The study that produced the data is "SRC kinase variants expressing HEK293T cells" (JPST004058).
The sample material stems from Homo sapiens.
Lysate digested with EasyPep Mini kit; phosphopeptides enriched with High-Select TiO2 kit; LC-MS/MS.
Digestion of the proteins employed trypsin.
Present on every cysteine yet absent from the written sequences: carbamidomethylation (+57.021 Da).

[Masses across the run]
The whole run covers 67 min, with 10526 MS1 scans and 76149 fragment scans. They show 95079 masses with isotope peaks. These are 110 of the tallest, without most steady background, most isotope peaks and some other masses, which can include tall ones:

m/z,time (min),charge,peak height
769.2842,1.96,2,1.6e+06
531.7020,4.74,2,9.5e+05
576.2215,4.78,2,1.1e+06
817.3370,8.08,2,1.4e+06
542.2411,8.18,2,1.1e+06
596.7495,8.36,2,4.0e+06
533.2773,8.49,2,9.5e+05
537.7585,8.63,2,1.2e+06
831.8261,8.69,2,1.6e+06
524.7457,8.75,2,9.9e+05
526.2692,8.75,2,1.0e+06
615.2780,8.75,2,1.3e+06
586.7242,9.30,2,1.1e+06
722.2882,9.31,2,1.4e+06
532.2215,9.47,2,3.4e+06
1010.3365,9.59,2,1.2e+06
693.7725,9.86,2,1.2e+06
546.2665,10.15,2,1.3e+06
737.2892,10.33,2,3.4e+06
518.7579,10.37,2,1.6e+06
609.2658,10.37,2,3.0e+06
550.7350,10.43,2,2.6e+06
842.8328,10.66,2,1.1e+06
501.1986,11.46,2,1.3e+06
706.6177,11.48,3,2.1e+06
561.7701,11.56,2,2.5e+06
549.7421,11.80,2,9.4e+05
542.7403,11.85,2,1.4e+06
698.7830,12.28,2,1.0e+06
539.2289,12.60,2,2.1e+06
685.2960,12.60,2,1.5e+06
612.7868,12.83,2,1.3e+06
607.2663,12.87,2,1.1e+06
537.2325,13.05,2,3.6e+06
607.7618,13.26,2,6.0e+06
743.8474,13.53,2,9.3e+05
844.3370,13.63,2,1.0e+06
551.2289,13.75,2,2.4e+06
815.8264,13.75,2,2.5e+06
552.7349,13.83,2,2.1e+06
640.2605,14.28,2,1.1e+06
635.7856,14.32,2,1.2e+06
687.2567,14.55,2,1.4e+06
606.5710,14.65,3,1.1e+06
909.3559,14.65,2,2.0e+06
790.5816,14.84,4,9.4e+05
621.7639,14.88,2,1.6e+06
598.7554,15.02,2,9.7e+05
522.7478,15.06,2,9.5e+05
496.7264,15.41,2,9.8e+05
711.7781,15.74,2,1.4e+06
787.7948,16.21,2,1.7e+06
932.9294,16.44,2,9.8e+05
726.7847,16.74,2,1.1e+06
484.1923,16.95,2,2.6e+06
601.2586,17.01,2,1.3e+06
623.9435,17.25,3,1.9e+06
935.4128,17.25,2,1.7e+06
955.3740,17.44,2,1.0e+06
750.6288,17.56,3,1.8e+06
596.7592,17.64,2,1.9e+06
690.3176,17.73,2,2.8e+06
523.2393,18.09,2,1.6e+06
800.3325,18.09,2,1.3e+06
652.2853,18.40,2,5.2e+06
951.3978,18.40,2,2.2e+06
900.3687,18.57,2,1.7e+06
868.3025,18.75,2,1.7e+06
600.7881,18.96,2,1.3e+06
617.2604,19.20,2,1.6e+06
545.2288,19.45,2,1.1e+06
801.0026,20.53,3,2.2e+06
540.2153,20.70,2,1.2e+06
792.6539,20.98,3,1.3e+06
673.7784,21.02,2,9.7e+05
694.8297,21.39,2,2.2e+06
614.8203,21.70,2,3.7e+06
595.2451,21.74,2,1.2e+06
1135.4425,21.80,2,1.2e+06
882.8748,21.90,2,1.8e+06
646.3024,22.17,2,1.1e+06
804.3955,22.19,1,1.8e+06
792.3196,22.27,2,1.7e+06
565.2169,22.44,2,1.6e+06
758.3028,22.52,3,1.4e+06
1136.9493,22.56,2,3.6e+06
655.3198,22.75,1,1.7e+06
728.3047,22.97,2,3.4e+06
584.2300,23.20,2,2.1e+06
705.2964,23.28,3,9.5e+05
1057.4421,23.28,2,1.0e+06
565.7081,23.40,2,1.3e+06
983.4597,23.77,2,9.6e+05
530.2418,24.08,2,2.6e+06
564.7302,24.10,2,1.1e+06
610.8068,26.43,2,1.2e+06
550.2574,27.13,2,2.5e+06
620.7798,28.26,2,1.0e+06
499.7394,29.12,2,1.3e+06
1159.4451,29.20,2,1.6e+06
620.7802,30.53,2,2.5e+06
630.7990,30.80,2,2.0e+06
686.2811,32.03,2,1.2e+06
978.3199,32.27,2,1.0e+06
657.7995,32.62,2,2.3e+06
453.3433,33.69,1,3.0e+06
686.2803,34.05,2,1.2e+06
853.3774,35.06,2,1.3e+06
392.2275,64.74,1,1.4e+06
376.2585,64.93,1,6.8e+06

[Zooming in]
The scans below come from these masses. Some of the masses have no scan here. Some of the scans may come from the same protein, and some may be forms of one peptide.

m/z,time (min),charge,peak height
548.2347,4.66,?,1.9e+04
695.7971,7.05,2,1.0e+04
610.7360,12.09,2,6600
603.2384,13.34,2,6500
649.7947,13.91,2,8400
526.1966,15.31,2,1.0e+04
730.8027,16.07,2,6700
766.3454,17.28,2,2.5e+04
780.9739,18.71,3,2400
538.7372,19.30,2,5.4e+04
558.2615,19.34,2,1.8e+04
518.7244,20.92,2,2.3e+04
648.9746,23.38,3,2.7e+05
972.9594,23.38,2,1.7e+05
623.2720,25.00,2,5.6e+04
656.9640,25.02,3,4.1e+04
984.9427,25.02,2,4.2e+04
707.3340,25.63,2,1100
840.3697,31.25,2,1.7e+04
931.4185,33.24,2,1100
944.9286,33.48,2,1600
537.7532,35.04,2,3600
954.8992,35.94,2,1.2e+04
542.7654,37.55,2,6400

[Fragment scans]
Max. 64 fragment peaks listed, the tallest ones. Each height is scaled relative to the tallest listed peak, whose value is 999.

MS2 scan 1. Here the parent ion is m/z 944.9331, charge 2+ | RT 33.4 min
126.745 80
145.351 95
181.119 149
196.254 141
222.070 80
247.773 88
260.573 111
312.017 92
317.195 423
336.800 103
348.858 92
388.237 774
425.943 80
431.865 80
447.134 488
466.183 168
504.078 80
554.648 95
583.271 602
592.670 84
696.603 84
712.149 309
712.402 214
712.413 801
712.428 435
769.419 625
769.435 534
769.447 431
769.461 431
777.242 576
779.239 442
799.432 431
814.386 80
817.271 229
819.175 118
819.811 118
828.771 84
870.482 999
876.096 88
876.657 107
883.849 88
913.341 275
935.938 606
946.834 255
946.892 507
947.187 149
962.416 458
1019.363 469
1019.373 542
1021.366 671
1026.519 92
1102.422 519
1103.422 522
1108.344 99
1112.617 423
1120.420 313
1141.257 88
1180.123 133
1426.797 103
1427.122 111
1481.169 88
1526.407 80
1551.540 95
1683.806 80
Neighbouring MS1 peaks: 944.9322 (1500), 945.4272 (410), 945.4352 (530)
Top candidate: FY(ph)EAGEELTGPGAVAAAR (probable, 90%)
Identified fragments: {"317.195": "y3", "388.237": "y4", "712.413": "y8", "769.435": "y9", "777.242": "b6", "870.482": "y10", "935.938": "prec-H2O(2+)", "1019.373": "b8", "1102.422": "b9-H2O", "1103.422": "b9-H2O isotope", "1112.617": "y12", "1120.420": "b9"}

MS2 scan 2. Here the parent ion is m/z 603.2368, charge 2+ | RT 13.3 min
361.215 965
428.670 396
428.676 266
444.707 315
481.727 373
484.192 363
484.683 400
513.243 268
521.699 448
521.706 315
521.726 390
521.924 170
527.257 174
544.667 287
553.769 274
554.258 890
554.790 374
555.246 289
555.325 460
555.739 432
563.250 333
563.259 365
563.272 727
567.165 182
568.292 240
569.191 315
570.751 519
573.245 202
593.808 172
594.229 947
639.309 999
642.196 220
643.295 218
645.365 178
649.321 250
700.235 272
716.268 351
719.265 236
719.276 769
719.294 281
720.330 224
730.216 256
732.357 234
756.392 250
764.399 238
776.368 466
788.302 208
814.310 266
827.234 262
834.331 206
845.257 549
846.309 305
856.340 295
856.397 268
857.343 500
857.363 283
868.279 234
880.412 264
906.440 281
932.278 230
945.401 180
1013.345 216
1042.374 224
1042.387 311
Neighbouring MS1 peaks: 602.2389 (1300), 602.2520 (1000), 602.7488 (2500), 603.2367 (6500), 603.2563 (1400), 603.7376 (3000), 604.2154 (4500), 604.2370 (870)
Top candidate: YGEHY(ph)DSVR (probable, 90%) or Y(ph)GEHYDSVR (unlikely, 5%)
The peaks do not settle the modification site.
Identified fragments, taking the likeliest candidate: {"361.215": "y3", "428.670": "y6(2+)", "484.192": "y7-H2O(2+)", "484.683": "y7-NH3(2+)", "521.706": "y8(2+)", "594.229": "prec-H2O(2+)", "719.276": "y5", "730.216": "b5", "827.234": "b6-H2O", "845.257": "b6", "856.340": "y6", "932.278": "b7", "1013.345": "b8-H2O", "1042.387": "y8"}

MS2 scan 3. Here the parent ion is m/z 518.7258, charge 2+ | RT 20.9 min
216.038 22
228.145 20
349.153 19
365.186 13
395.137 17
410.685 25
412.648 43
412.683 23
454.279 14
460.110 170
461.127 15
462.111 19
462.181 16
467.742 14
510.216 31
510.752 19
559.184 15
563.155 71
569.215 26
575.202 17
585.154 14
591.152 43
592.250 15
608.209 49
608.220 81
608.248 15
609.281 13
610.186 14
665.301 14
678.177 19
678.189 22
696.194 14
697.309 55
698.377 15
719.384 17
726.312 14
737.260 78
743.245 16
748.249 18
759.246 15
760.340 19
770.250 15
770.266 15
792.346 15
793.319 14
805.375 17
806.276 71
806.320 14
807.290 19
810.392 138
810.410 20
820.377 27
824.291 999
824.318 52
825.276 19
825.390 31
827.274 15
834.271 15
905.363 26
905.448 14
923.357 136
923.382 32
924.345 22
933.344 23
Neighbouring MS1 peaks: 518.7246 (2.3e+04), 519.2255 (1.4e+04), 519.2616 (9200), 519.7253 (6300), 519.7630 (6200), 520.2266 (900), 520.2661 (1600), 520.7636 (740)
Top candidate: LVSEY(ph)MSK (probable, 95%)
Identified fragments: {"365.186": "y3", "412.648": "y6(2+)", "460.110": "internal SEY(ph)", "462.111": "internal Y(ph)MS", "462.181": "y7(2+)", "510.216": "prec-NH3(2+)", "559.184": "internal VSEY(ph)", "591.152": "internal SEY(ph)M", "608.220": "y4", "737.260": "y5", "806.276": "y6-H2O", "824.291": "y6", "905.363": "y7-H2O", "923.357": "y7"}

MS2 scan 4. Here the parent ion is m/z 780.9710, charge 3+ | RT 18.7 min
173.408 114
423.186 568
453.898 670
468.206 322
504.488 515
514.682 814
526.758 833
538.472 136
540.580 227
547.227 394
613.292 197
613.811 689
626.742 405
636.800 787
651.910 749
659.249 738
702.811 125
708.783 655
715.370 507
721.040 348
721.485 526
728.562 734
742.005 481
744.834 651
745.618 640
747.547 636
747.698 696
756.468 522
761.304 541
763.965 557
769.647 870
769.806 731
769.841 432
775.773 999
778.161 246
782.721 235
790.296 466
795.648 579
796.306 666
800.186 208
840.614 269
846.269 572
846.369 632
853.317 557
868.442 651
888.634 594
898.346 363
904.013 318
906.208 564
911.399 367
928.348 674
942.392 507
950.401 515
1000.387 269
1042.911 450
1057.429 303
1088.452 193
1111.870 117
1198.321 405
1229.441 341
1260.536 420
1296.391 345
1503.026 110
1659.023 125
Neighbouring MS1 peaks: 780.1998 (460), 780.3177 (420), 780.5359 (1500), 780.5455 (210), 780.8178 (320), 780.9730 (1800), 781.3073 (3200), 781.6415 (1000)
Top candidate: unknown

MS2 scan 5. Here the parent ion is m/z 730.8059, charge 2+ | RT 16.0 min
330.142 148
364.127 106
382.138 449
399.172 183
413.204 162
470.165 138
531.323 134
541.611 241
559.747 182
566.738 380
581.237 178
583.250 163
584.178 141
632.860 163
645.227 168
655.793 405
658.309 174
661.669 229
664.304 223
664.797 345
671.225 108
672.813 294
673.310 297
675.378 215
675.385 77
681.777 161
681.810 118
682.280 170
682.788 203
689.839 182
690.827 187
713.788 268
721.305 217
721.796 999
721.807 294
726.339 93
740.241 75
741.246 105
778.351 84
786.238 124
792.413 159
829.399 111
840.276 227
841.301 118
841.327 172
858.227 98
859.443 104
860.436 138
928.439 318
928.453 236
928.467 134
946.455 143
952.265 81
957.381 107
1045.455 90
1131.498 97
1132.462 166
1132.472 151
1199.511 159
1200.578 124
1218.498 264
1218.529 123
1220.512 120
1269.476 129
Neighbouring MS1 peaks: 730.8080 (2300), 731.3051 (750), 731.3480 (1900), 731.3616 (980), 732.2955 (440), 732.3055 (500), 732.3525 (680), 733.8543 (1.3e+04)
Top candidate: QNSSSS(ph)DSGGSIVR (likely, 70%) or QNSSS(ph)SDSGGSIVR (unlikely, 15%) or something unlisted (unlikely, 15%)
The peaks do not settle the modification site.
Identified fragments, taking the likeliest candidate: {"330.142": "b3", "531.323": "y5", "675.378": "y7", "681.810": "prec-H3PO4(2+)", "721.796": "prec-H2O(2+)", "786.238": "b7", "859.443": "y9-H3PO4", "946.455": "y10-H3PO4", "1218.498": "y12", "1269.476": "b13-NH3"}

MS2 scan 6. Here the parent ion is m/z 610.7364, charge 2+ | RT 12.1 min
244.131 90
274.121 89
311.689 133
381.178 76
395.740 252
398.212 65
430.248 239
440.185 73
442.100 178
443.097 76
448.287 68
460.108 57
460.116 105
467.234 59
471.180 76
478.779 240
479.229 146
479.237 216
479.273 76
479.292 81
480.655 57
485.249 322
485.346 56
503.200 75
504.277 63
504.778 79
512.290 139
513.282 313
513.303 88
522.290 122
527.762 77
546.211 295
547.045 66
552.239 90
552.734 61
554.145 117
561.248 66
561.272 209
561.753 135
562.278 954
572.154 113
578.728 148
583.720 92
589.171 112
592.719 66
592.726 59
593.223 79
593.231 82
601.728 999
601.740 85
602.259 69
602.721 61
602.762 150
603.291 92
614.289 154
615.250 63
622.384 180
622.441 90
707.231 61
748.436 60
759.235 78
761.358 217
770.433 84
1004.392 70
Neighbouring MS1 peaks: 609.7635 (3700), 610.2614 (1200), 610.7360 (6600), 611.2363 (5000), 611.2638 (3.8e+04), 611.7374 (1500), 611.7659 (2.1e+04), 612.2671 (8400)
Top candidate: ESY(ph)FESHNK (confident, 99%)
Identified fragments: {"244.131": "y2-NH3", "381.178": "y6(2+)", "398.212": "y3", "442.100": "b3-H2O", "460.108": "b3", "467.234": "y4-H2O", "480.655": "b7(2+)", "485.249": "y4", "546.211": "y8(2+)", "561.753": "prec-H3PO4(2+)", "589.171": "b4-H2O", "601.728": "prec-H2O(2+)", "614.289": "y5", "761.358": "y6", "1004.392": "y7"}

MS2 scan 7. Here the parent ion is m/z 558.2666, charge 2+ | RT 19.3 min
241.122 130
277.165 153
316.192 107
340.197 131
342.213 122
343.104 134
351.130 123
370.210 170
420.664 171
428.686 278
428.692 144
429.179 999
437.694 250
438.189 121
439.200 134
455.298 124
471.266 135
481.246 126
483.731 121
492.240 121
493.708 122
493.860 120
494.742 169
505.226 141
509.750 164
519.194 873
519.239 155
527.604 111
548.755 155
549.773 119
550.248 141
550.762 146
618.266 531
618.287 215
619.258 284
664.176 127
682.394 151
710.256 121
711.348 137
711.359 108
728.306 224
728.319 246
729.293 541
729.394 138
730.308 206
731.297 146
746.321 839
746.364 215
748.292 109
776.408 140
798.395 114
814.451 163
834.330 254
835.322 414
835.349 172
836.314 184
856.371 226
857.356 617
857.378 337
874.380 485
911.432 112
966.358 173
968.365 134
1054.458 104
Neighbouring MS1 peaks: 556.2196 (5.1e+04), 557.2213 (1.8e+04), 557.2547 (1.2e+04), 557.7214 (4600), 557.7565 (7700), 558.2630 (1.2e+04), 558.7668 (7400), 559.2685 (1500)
Top candidate: AGIQQVY(ph)TR (confident, 98%)
Identified fragments: {"342.213": "a4", "343.104": "internal VY(ph)", "370.210": "b4", "428.692": "y6-H2O(2+)", "429.179": "y6-NH3(2+)", "437.694": "y6(2+)", "481.246": "b5-NH3", "519.194": "y3", "618.266": "y4", "728.319": "y5-H2O", "729.293": "y5-NH3", "746.321": "y5", "856.371": "y6-H2O", "857.356": "y6-NH3", "874.380": "y6"}

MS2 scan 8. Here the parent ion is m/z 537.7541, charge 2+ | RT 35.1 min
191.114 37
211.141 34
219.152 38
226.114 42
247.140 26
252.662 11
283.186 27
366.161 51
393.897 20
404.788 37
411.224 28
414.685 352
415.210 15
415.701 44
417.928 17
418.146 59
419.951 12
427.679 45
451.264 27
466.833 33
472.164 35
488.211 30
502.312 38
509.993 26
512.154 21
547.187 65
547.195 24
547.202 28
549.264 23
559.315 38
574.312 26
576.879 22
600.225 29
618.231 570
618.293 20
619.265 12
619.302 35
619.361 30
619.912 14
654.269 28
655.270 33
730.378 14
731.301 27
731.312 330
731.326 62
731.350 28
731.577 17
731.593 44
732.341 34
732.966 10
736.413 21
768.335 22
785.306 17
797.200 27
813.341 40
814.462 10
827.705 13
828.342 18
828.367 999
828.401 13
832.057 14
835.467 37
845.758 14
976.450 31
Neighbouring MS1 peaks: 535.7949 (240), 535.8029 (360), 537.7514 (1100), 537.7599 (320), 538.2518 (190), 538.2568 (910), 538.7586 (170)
Top candidate: VFPLAEY(ph)R (confident, 99%)
Identified fragments: {"219.152": "a2", "247.140": "b2", "366.161": "y5(2+)", "411.224": "internal PLAE", "414.685": "y6(2+)", "418.146": "y2", "488.211": "y7(2+)", "547.195": "y3", "600.225": "y4-H2O", "618.231": "y4", "731.312": "y5", "828.367": "y6"}

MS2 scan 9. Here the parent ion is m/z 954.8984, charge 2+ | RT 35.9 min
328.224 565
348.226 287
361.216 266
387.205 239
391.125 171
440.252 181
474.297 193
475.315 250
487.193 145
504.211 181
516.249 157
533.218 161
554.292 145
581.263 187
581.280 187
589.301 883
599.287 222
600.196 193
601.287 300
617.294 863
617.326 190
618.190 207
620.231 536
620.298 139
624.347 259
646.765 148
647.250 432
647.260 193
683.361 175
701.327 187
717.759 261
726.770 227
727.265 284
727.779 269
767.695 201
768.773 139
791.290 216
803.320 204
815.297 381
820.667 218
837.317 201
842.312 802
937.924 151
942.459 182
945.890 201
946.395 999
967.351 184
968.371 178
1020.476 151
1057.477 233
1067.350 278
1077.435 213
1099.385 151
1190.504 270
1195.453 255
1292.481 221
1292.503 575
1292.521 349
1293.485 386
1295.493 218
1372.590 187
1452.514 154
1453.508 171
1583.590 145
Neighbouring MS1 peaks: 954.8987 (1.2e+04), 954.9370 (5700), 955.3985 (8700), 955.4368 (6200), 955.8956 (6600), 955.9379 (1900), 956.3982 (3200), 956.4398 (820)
Top candidate: LLTECPPMMDTEY(ph)TK (probable, 90%)
Identified fragments: {"328.224": "b3", "504.211": "internal LTEC", "589.301": "a5", "599.287": "b5-H2O", "617.294": "b5", "620.231": "y4", "717.759": "y11-H2O(2+)", "726.770": "y11(2+)", "727.265": "y11(2+) isotope", "791.290": "y12(2+)", "942.459": "b8", "945.890": "prec-H2O(2+)", "946.395": "prec-NH3(2+)", "967.351": "y7", "1195.453": "y9", "1292.503": "y10", "1452.514": "y11", "1453.508": "y11 isotope"}

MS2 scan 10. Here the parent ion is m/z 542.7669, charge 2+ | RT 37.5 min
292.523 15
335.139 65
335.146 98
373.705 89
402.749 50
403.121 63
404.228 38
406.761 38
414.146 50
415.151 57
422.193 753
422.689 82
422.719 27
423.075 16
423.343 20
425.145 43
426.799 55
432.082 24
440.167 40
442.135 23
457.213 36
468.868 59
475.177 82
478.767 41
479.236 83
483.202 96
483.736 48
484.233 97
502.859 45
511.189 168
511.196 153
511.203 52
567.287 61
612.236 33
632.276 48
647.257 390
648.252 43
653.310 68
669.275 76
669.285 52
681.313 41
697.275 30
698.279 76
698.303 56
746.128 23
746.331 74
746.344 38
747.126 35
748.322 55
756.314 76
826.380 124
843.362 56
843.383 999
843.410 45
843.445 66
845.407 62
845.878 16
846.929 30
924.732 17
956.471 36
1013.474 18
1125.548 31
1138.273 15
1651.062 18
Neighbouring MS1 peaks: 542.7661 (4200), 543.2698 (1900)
Top candidate: AGIPVY(ph)AWK (confident, 99%)
Identified fragments: {"404.228": "y3", "414.146": "internal VY(ph)A", "422.193": "y6(2+)", "511.196": "internal PVY(ph)A", "647.257": "y4", "653.310": "a6", "681.313": "b6", "697.275": "internal PVY(ph)AW", "746.331": "y5", "843.383": "y6", "956.471": "y7", "1013.474": "y8"}

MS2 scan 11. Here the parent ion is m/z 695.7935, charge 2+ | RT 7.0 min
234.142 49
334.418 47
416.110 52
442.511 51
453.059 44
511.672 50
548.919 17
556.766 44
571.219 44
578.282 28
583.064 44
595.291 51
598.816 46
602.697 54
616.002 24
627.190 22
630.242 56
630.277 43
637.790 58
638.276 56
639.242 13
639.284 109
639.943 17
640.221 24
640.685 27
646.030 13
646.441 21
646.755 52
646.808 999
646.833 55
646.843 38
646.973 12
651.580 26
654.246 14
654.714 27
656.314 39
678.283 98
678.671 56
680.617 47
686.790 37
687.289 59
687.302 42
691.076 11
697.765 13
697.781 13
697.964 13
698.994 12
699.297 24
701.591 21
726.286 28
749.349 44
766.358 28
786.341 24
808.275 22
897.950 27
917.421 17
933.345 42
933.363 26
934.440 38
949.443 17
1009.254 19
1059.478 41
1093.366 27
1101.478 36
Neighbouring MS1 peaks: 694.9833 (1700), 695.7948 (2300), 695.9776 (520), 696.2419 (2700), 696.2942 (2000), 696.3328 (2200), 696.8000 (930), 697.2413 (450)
Top candidate: DSRVS(ph)TSSQESK (probable, 85%) or DS(ph)RVSTSSQESK (unlikely, 10%)
The peaks do not settle the modification site.
Identified fragments, taking the likeliest candidate: {"234.142": "y2", "578.282": "y5", "638.276": "y11(2+)", "646.808": "prec-H3PO4(2+)", "686.790": "prec-H2O(2+)", "687.289": "prec-NH3(2+)", "726.286": "b6", "766.358": "y7", "933.363": "y8", "934.440": "y9-H3PO4", "1059.478": "b10-H3PO4"}

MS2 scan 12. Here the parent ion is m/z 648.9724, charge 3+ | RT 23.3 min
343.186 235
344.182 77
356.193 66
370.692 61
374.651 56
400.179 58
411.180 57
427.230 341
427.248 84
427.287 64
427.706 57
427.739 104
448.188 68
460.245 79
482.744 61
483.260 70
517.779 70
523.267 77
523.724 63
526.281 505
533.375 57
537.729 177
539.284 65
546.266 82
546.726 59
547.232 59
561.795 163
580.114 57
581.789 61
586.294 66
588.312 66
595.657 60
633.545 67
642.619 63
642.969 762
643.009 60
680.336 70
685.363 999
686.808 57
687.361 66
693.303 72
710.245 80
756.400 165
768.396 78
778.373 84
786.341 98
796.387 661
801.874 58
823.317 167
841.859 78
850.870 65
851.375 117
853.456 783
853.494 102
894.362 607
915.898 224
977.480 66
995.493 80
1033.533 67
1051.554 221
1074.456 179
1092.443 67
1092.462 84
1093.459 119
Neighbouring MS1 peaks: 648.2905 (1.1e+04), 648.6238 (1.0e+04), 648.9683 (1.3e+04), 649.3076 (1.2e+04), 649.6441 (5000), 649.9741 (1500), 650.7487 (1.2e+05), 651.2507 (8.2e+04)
Top candidate: SDKS(ph)PDLAPTPAPQSTPR (probable, 85%) or S(ph)DKSPDLAPTPAPQSTPR (unlikely, 10%)
The peaks do not settle the modification site.
Identified fragments, taking the likeliest candidate: {"343.186": "y6(2+)", "356.193": "y3-NH3", "400.179": "b4-H3PO4", "427.230": "y8(2+)", "526.281": "y10(2+)", "537.729": "b10-H2O(2+)", "546.266": "b11-H3PO4(2+)", "561.795": "y11(2+)", "581.789": "b12-H3PO4(2+)", "588.312": "y5", "642.969": "prec-H2O(3+)", "685.363": "y6", "710.245": "b6", "756.400": "y7", "796.387": "b8-H3PO4", "823.317": "b7", "853.456": "y8", "894.362": "b8", "1033.533": "y10-H2O", "1051.554": "y10", "1074.456": "b10-H2O", "1092.462": "b10"}

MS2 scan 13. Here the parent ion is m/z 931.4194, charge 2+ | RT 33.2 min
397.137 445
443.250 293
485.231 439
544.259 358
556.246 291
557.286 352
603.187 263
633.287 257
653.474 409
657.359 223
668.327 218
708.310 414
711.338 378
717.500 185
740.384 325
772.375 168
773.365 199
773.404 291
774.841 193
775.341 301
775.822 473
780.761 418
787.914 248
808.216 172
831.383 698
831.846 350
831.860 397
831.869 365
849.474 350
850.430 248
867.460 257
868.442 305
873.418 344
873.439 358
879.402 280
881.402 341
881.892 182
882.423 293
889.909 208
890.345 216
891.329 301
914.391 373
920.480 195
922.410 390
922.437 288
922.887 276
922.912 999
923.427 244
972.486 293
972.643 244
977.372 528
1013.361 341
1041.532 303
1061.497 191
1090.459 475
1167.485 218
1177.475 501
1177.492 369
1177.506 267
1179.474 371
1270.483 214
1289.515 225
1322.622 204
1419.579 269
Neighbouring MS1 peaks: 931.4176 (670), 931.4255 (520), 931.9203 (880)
Top candidate: SLLENQSLSSSCES(ph)LK (possible, 50%) or SLLENQSLSSS(ph)CESLK (unlikely, 30%) or SLLENQSLSS(ph)SCESLK (unlikely, 10%)
The peaks do not settle the modification site.
Identified fragments, taking the likeliest candidate: {"443.250": "b4", "556.246": "y4", "557.286": "b5", "668.327": "b6-NH3", "772.375": "b7", "867.460": "b8-H2O", "868.442": "b8-NH3", "879.402": "y8-H3PO4", "882.423": "prec-H3PO4(2+)", "890.345": "y7", "922.410": "prec-H2O(2+)", "922.912": "prec-NH3(2+)", "972.486": "b9", "977.372": "y8", "1041.532": "b10-H2O", "1090.459": "y9", "1177.475": "y10", "1419.579": "y12"}

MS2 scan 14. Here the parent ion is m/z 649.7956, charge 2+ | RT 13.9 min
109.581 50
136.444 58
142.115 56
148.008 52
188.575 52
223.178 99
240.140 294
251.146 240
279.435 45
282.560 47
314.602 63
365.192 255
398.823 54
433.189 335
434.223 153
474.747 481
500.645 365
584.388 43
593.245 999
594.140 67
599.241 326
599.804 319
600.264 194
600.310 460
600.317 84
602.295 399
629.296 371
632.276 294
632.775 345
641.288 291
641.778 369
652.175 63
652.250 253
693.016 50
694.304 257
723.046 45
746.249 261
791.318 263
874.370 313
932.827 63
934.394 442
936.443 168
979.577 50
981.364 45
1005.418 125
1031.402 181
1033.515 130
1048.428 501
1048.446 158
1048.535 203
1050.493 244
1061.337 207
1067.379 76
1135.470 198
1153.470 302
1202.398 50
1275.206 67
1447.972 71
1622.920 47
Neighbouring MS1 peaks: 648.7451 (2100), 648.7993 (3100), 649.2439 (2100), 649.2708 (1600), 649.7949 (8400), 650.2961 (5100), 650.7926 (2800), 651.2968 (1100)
Top candidate: LHNTY(ph)VGASEK (probable, 90%)
Identified fragments: {"251.146": "b2", "365.192": "b3", "433.189": "b7(2+)", "434.223": "y4", "593.245": "y10(2+)", "641.288": "prec-NH3(2+)", "791.318": "b6-NH3", "934.394": "y8", "1005.418": "b9-H2O", "1031.402": "y9-NH3", "1048.428": "y9"}

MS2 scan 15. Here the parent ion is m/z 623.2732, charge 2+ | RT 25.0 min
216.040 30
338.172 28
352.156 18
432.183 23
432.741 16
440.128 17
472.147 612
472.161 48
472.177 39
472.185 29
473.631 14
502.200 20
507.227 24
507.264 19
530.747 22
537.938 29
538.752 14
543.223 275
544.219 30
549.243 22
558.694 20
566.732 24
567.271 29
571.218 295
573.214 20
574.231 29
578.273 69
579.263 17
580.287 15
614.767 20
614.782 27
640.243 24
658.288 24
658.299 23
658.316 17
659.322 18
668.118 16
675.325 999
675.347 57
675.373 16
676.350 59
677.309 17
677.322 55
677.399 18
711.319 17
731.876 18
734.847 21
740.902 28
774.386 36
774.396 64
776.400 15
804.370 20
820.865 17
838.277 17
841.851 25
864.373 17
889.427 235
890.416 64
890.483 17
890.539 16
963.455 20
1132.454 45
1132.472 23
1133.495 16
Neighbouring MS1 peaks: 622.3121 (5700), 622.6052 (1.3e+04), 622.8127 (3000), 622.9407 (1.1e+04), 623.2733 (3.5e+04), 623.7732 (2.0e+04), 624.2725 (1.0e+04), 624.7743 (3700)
Top candidate: LY(ph)DVPANSMR (confident, 99%)
Identified fragments: {"338.172": "y6(2+)", "472.147": "b3", "507.227": "y4", "543.223": "a4", "566.732": "y9(2+)", "571.218": "b4", "578.273": "y5", "614.767": "prec-NH3(2+)", "658.299": "y6-NH3", "675.325": "y6", "774.396": "y7", "889.427": "y8", "1132.454": "y9"}

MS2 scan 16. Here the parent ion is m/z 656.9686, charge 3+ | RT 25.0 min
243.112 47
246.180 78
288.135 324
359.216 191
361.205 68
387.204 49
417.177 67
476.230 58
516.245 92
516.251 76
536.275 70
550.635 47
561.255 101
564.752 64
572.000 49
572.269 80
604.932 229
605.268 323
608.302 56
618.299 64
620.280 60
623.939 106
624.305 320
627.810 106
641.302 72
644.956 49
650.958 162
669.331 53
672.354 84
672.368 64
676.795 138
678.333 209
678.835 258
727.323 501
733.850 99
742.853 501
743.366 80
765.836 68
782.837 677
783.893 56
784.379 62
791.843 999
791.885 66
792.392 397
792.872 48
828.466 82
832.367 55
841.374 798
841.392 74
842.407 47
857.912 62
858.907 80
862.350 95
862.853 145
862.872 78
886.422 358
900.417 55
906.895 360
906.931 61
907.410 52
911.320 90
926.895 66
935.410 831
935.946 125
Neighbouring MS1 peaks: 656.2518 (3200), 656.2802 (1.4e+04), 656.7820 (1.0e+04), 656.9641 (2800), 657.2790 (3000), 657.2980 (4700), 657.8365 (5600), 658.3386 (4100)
Top candidate: VGMVETNS(ph)QDRPVDDVK (probable, 90%)
Identified fragments: {"246.180": "y2", "288.135": "b3", "361.205": "y3", "387.204": "b4", "417.177": "internal GMVE", "476.230": "y4", "516.251": "b5", "536.275": "y9(2+)", "561.255": "y14(3+)", "604.932": "y15(3+)", "605.268": "y15(3+) isotope", "623.939": "y16(3+)", "624.305": "prec-H3PO4(3+)", "627.810": "y11-H3PO4(2+)", "650.958": "prec-H2O(3+)", "672.354": "y6", "676.795": "y11(2+)", "678.333": "y12-H3PO4(2+)", "678.835": "y12-H3PO4(2+) isotope", "727.323": "y12(2+)", "742.853": "y13-H3PO4(2+)", "782.837": "y13-H2O(2+)", "791.843": "y13(2+)", "792.392": "y14-H3PO4(2+)", "828.466": "y7", "832.367": "y14-H2O(2+)", "841.374": "y14(2+)", "857.912": "y15-H3PO4(2+)", "862.350": "b15(2+)", "862.853": "b15(2+) isotope", "886.422": "y16-H3PO4(2+)", "906.895": "y15(2+)", "926.895": "y16-NH3(2+)", "935.410": "y16(2+)"}

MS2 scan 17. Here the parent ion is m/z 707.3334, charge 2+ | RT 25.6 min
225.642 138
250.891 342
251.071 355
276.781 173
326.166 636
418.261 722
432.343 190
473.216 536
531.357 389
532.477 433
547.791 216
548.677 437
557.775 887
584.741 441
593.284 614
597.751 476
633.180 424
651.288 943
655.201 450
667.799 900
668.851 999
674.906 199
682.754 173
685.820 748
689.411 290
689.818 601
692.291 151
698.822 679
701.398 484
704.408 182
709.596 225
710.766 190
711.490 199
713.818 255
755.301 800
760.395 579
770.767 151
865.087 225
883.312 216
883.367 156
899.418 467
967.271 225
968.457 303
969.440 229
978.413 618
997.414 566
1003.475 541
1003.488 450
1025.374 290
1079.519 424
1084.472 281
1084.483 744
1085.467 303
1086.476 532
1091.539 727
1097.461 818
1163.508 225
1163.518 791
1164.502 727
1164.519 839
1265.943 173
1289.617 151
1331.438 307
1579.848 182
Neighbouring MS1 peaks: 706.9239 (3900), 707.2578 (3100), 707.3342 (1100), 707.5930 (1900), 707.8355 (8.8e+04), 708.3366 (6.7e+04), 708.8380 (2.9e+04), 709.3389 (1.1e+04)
Top candidate: LHCY(ph)QTLTGIK (probable, 90%)
Identified fragments: {"418.261": "y4", "531.357": "y5", "698.822": "prec-NH3(2+)", "883.312": "b6", "1003.488": "y8", "1097.461": "b8", "1163.518": "y9", "1164.519": "y9 isotope"}

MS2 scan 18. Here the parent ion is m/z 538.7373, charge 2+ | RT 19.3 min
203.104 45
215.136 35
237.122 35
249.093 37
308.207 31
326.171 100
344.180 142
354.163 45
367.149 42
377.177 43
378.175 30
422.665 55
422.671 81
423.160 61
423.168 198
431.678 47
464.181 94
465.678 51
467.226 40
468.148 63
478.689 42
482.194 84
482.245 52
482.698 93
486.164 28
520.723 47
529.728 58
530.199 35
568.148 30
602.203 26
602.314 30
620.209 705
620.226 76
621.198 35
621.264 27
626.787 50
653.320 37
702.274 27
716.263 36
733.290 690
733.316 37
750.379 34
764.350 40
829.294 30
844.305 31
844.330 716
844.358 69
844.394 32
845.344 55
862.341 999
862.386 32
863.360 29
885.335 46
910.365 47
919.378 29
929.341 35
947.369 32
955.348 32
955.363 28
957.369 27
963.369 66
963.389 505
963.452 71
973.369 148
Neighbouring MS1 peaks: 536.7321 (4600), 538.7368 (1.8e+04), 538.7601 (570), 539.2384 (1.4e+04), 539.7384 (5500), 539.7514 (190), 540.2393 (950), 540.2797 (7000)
Top candidate: LTEIY(ph)SDR (confident, 99%)
Identified fragments: {"215.136": "b2", "326.171": "b3-H2O", "344.180": "b3", "367.149": "y5(2+)", "377.177": "y3", "422.665": "y6-H2O(2+)", "423.160": "y6-NH3(2+)", "431.678": "y6(2+)", "482.194": "y7(2+)", "482.698": "y7(2+) isotope", "486.164": "internal EIY(ph)", "529.728": "prec-H2O(2+)", "602.203": "y4-H2O", "620.209": "y4", "716.263": "y5-NH3", "733.290": "y5", "844.330": "y6-H2O", "862.341": "y6", "963.389": "y7"}

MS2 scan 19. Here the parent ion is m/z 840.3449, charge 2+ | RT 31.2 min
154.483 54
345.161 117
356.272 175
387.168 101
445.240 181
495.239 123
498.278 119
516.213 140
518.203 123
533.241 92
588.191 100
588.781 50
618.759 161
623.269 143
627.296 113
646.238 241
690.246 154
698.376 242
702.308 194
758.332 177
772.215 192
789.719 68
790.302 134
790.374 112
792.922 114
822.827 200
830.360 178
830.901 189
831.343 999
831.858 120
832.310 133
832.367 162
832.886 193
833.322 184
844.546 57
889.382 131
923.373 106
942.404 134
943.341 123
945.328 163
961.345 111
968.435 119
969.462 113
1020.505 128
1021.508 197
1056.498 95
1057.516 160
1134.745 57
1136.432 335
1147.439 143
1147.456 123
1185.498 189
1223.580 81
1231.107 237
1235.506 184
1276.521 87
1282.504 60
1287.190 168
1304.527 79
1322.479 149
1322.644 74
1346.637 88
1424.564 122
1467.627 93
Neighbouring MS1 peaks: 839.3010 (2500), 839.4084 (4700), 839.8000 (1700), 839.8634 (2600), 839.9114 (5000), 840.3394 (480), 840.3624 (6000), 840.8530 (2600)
Top candidate: QQFESVEWY(ph)NNR (probable, 90%)
Identified fragments: {"387.168": "b3-NH3", "516.213": "b4-NH3", "533.241": "b4", "646.238": "y4", "702.308": "b6-NH3", "830.360": "b7-H2O", "831.343": "prec-H2O(2+)", "832.310": "y5", "943.341": "y6-H2O", "961.345": "y6", "1147.456": "y8", "1276.521": "y9"}

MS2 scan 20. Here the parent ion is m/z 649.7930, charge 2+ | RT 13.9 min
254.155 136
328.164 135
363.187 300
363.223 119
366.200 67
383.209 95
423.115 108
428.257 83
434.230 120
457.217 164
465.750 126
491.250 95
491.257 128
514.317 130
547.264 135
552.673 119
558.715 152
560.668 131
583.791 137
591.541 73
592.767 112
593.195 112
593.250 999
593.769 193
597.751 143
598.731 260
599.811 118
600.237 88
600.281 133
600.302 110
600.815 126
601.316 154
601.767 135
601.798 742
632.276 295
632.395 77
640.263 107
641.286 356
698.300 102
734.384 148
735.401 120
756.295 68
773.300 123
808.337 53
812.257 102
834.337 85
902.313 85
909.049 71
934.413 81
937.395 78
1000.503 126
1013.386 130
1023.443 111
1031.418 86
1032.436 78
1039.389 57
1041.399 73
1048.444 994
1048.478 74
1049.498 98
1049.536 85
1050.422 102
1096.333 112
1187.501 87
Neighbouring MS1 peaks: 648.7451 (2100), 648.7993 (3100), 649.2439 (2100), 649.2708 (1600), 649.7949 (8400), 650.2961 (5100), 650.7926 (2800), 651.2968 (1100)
Same precursor as scan 14 and at about the same time. The peaks in common include that scan's y4, y8, y9 and y10(2+).
Top candidate: LHNTY(ph)VGASEK (confident, 98%)
Identified fragments: {"363.187": "y3", "434.230": "y4", "491.250": "y5", "593.250": "y10(2+)", "600.815": "prec-H3PO4(2+)", "601.316": "prec-H3PO4(2+) isotope", "641.286": "prec-NH3(2+)", "808.337": "b6", "934.413": "y8", "1023.443": "b9", "1031.418": "y9-NH3", "1048.444": "y9"}

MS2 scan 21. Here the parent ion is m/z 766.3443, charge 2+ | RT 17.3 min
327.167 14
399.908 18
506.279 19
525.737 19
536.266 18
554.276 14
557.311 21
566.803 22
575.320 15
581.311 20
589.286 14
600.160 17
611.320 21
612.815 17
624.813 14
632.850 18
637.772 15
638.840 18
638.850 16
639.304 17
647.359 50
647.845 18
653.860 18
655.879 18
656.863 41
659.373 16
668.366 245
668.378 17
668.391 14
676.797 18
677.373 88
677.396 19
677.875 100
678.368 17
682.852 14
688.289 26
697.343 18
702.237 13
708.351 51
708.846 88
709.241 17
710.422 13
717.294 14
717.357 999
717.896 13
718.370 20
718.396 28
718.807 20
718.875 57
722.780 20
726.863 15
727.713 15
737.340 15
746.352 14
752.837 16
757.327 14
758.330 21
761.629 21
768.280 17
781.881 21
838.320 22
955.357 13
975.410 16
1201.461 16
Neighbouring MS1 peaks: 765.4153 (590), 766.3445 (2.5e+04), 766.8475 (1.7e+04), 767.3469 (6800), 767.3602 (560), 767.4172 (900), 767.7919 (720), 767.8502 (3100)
Top candidate: SVAS(ph)LNRS(ph)PERR (unlikely, 30%) or S(ph)VASLNRS(ph)PERR (unlikely, 15%) or something unlisted (possible, 55%)
The peaks do not settle the modification site.
Identified fragments, taking the likeliest candidate: {"327.167": "b4-H3PO4", "554.276": "y8(2+)", "557.311": "y4", "637.772": "y9(2+)", "717.357": "prec-H3PO4(2+)", "757.327": "prec-H2O(2+)", "1201.461": "b10"}

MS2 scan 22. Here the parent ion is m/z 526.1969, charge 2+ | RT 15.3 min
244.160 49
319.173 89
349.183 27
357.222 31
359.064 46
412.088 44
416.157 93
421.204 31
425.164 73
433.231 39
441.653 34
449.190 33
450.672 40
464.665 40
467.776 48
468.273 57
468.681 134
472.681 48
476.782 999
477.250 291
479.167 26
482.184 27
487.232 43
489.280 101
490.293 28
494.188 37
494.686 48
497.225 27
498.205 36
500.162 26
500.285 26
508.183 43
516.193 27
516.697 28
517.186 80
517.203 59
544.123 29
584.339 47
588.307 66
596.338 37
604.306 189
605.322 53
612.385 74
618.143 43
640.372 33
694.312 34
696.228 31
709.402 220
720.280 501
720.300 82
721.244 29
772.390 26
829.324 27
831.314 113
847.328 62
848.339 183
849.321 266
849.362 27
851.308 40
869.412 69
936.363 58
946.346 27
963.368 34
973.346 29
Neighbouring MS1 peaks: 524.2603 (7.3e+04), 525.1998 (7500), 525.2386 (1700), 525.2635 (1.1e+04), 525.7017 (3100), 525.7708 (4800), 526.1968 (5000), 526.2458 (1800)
Top candidate: DSEY(ph)GCLK (confident, 99%)
Identified fragments: {"416.157": "y6-H2O(2+)", "425.164": "y6(2+)", "468.681": "y7(2+)", "477.250": "y4", "517.186": "prec-H2O(2+)", "720.280": "y5", "831.314": "y6-H2O", "849.321": "y6", "936.363": "y7"}

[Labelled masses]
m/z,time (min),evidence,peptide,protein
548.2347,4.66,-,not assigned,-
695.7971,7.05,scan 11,DSRVS(ph)TSSQESK (site uncertain),ZC3H14
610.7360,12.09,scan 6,ESY(ph)FESHNK,BRPF1
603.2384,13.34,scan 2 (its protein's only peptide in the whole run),YGEHY(ph)DSVR (site uncertain),OTUD3 (rests on one peptide)
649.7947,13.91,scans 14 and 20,LHNTY(ph)VGASEK,PTPN13
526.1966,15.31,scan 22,DSEY(ph)GCLK,DICER1
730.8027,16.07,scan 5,QNSSSS(ph)DSGGSIVR (site uncertain),EPS8
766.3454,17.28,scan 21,SVAS(ph)LNRS(ph)PERR (only a guess),"PTPN13, if the peptide is right"
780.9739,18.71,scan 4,not assigned,-
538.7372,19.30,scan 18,LTEIY(ph)SDR,TRIM33
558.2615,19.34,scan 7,AGIQQVY(ph)TR,CUL1
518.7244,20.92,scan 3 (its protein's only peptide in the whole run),LVSEY(ph)MSK,ADH5 (rests on one peptide)
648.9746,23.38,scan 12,SDKS(ph)PDLAPTPAPQSTPR (site uncertain),EIF2A
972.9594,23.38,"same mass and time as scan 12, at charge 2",SDKS(ph)PDLAPTPAPQSTPR (site uncertain),EIF2A
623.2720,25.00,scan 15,LY(ph)DVPANSMR,BUB3
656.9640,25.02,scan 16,VGMVETNS(ph)QDRPVDDVK,PPIL1
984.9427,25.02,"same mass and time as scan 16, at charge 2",VGMVETNS(ph)QDRPVDDVK,PPIL1
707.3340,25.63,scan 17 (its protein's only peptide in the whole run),LHCY(ph)QTLTGIK,TRAPPC4 (rests on one peptide)
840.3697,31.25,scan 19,QQFESVEWY(ph)NNR,DICER1
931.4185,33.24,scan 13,SLLENQSLSSSCES(ph)LK (site uncertain),GOLGB1
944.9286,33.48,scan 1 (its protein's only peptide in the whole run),FY(ph)EAGEELTGPGAVAAAR,FBRS (rests on one peptide)
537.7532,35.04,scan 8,VFPLAEY(ph)R,ZBTB33
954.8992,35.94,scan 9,LLTECPPMMDTEY(ph)TK,CSE1L
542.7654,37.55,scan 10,AGIPVY(ph)AWK,AHCY

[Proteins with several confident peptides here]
- Scans 19 and 22: 2 peptides of Endoribonuclease Dicer (DICER1, Q9UPY3). These scans cover residues 393-404 and 1636-1643 of its 1922 residues.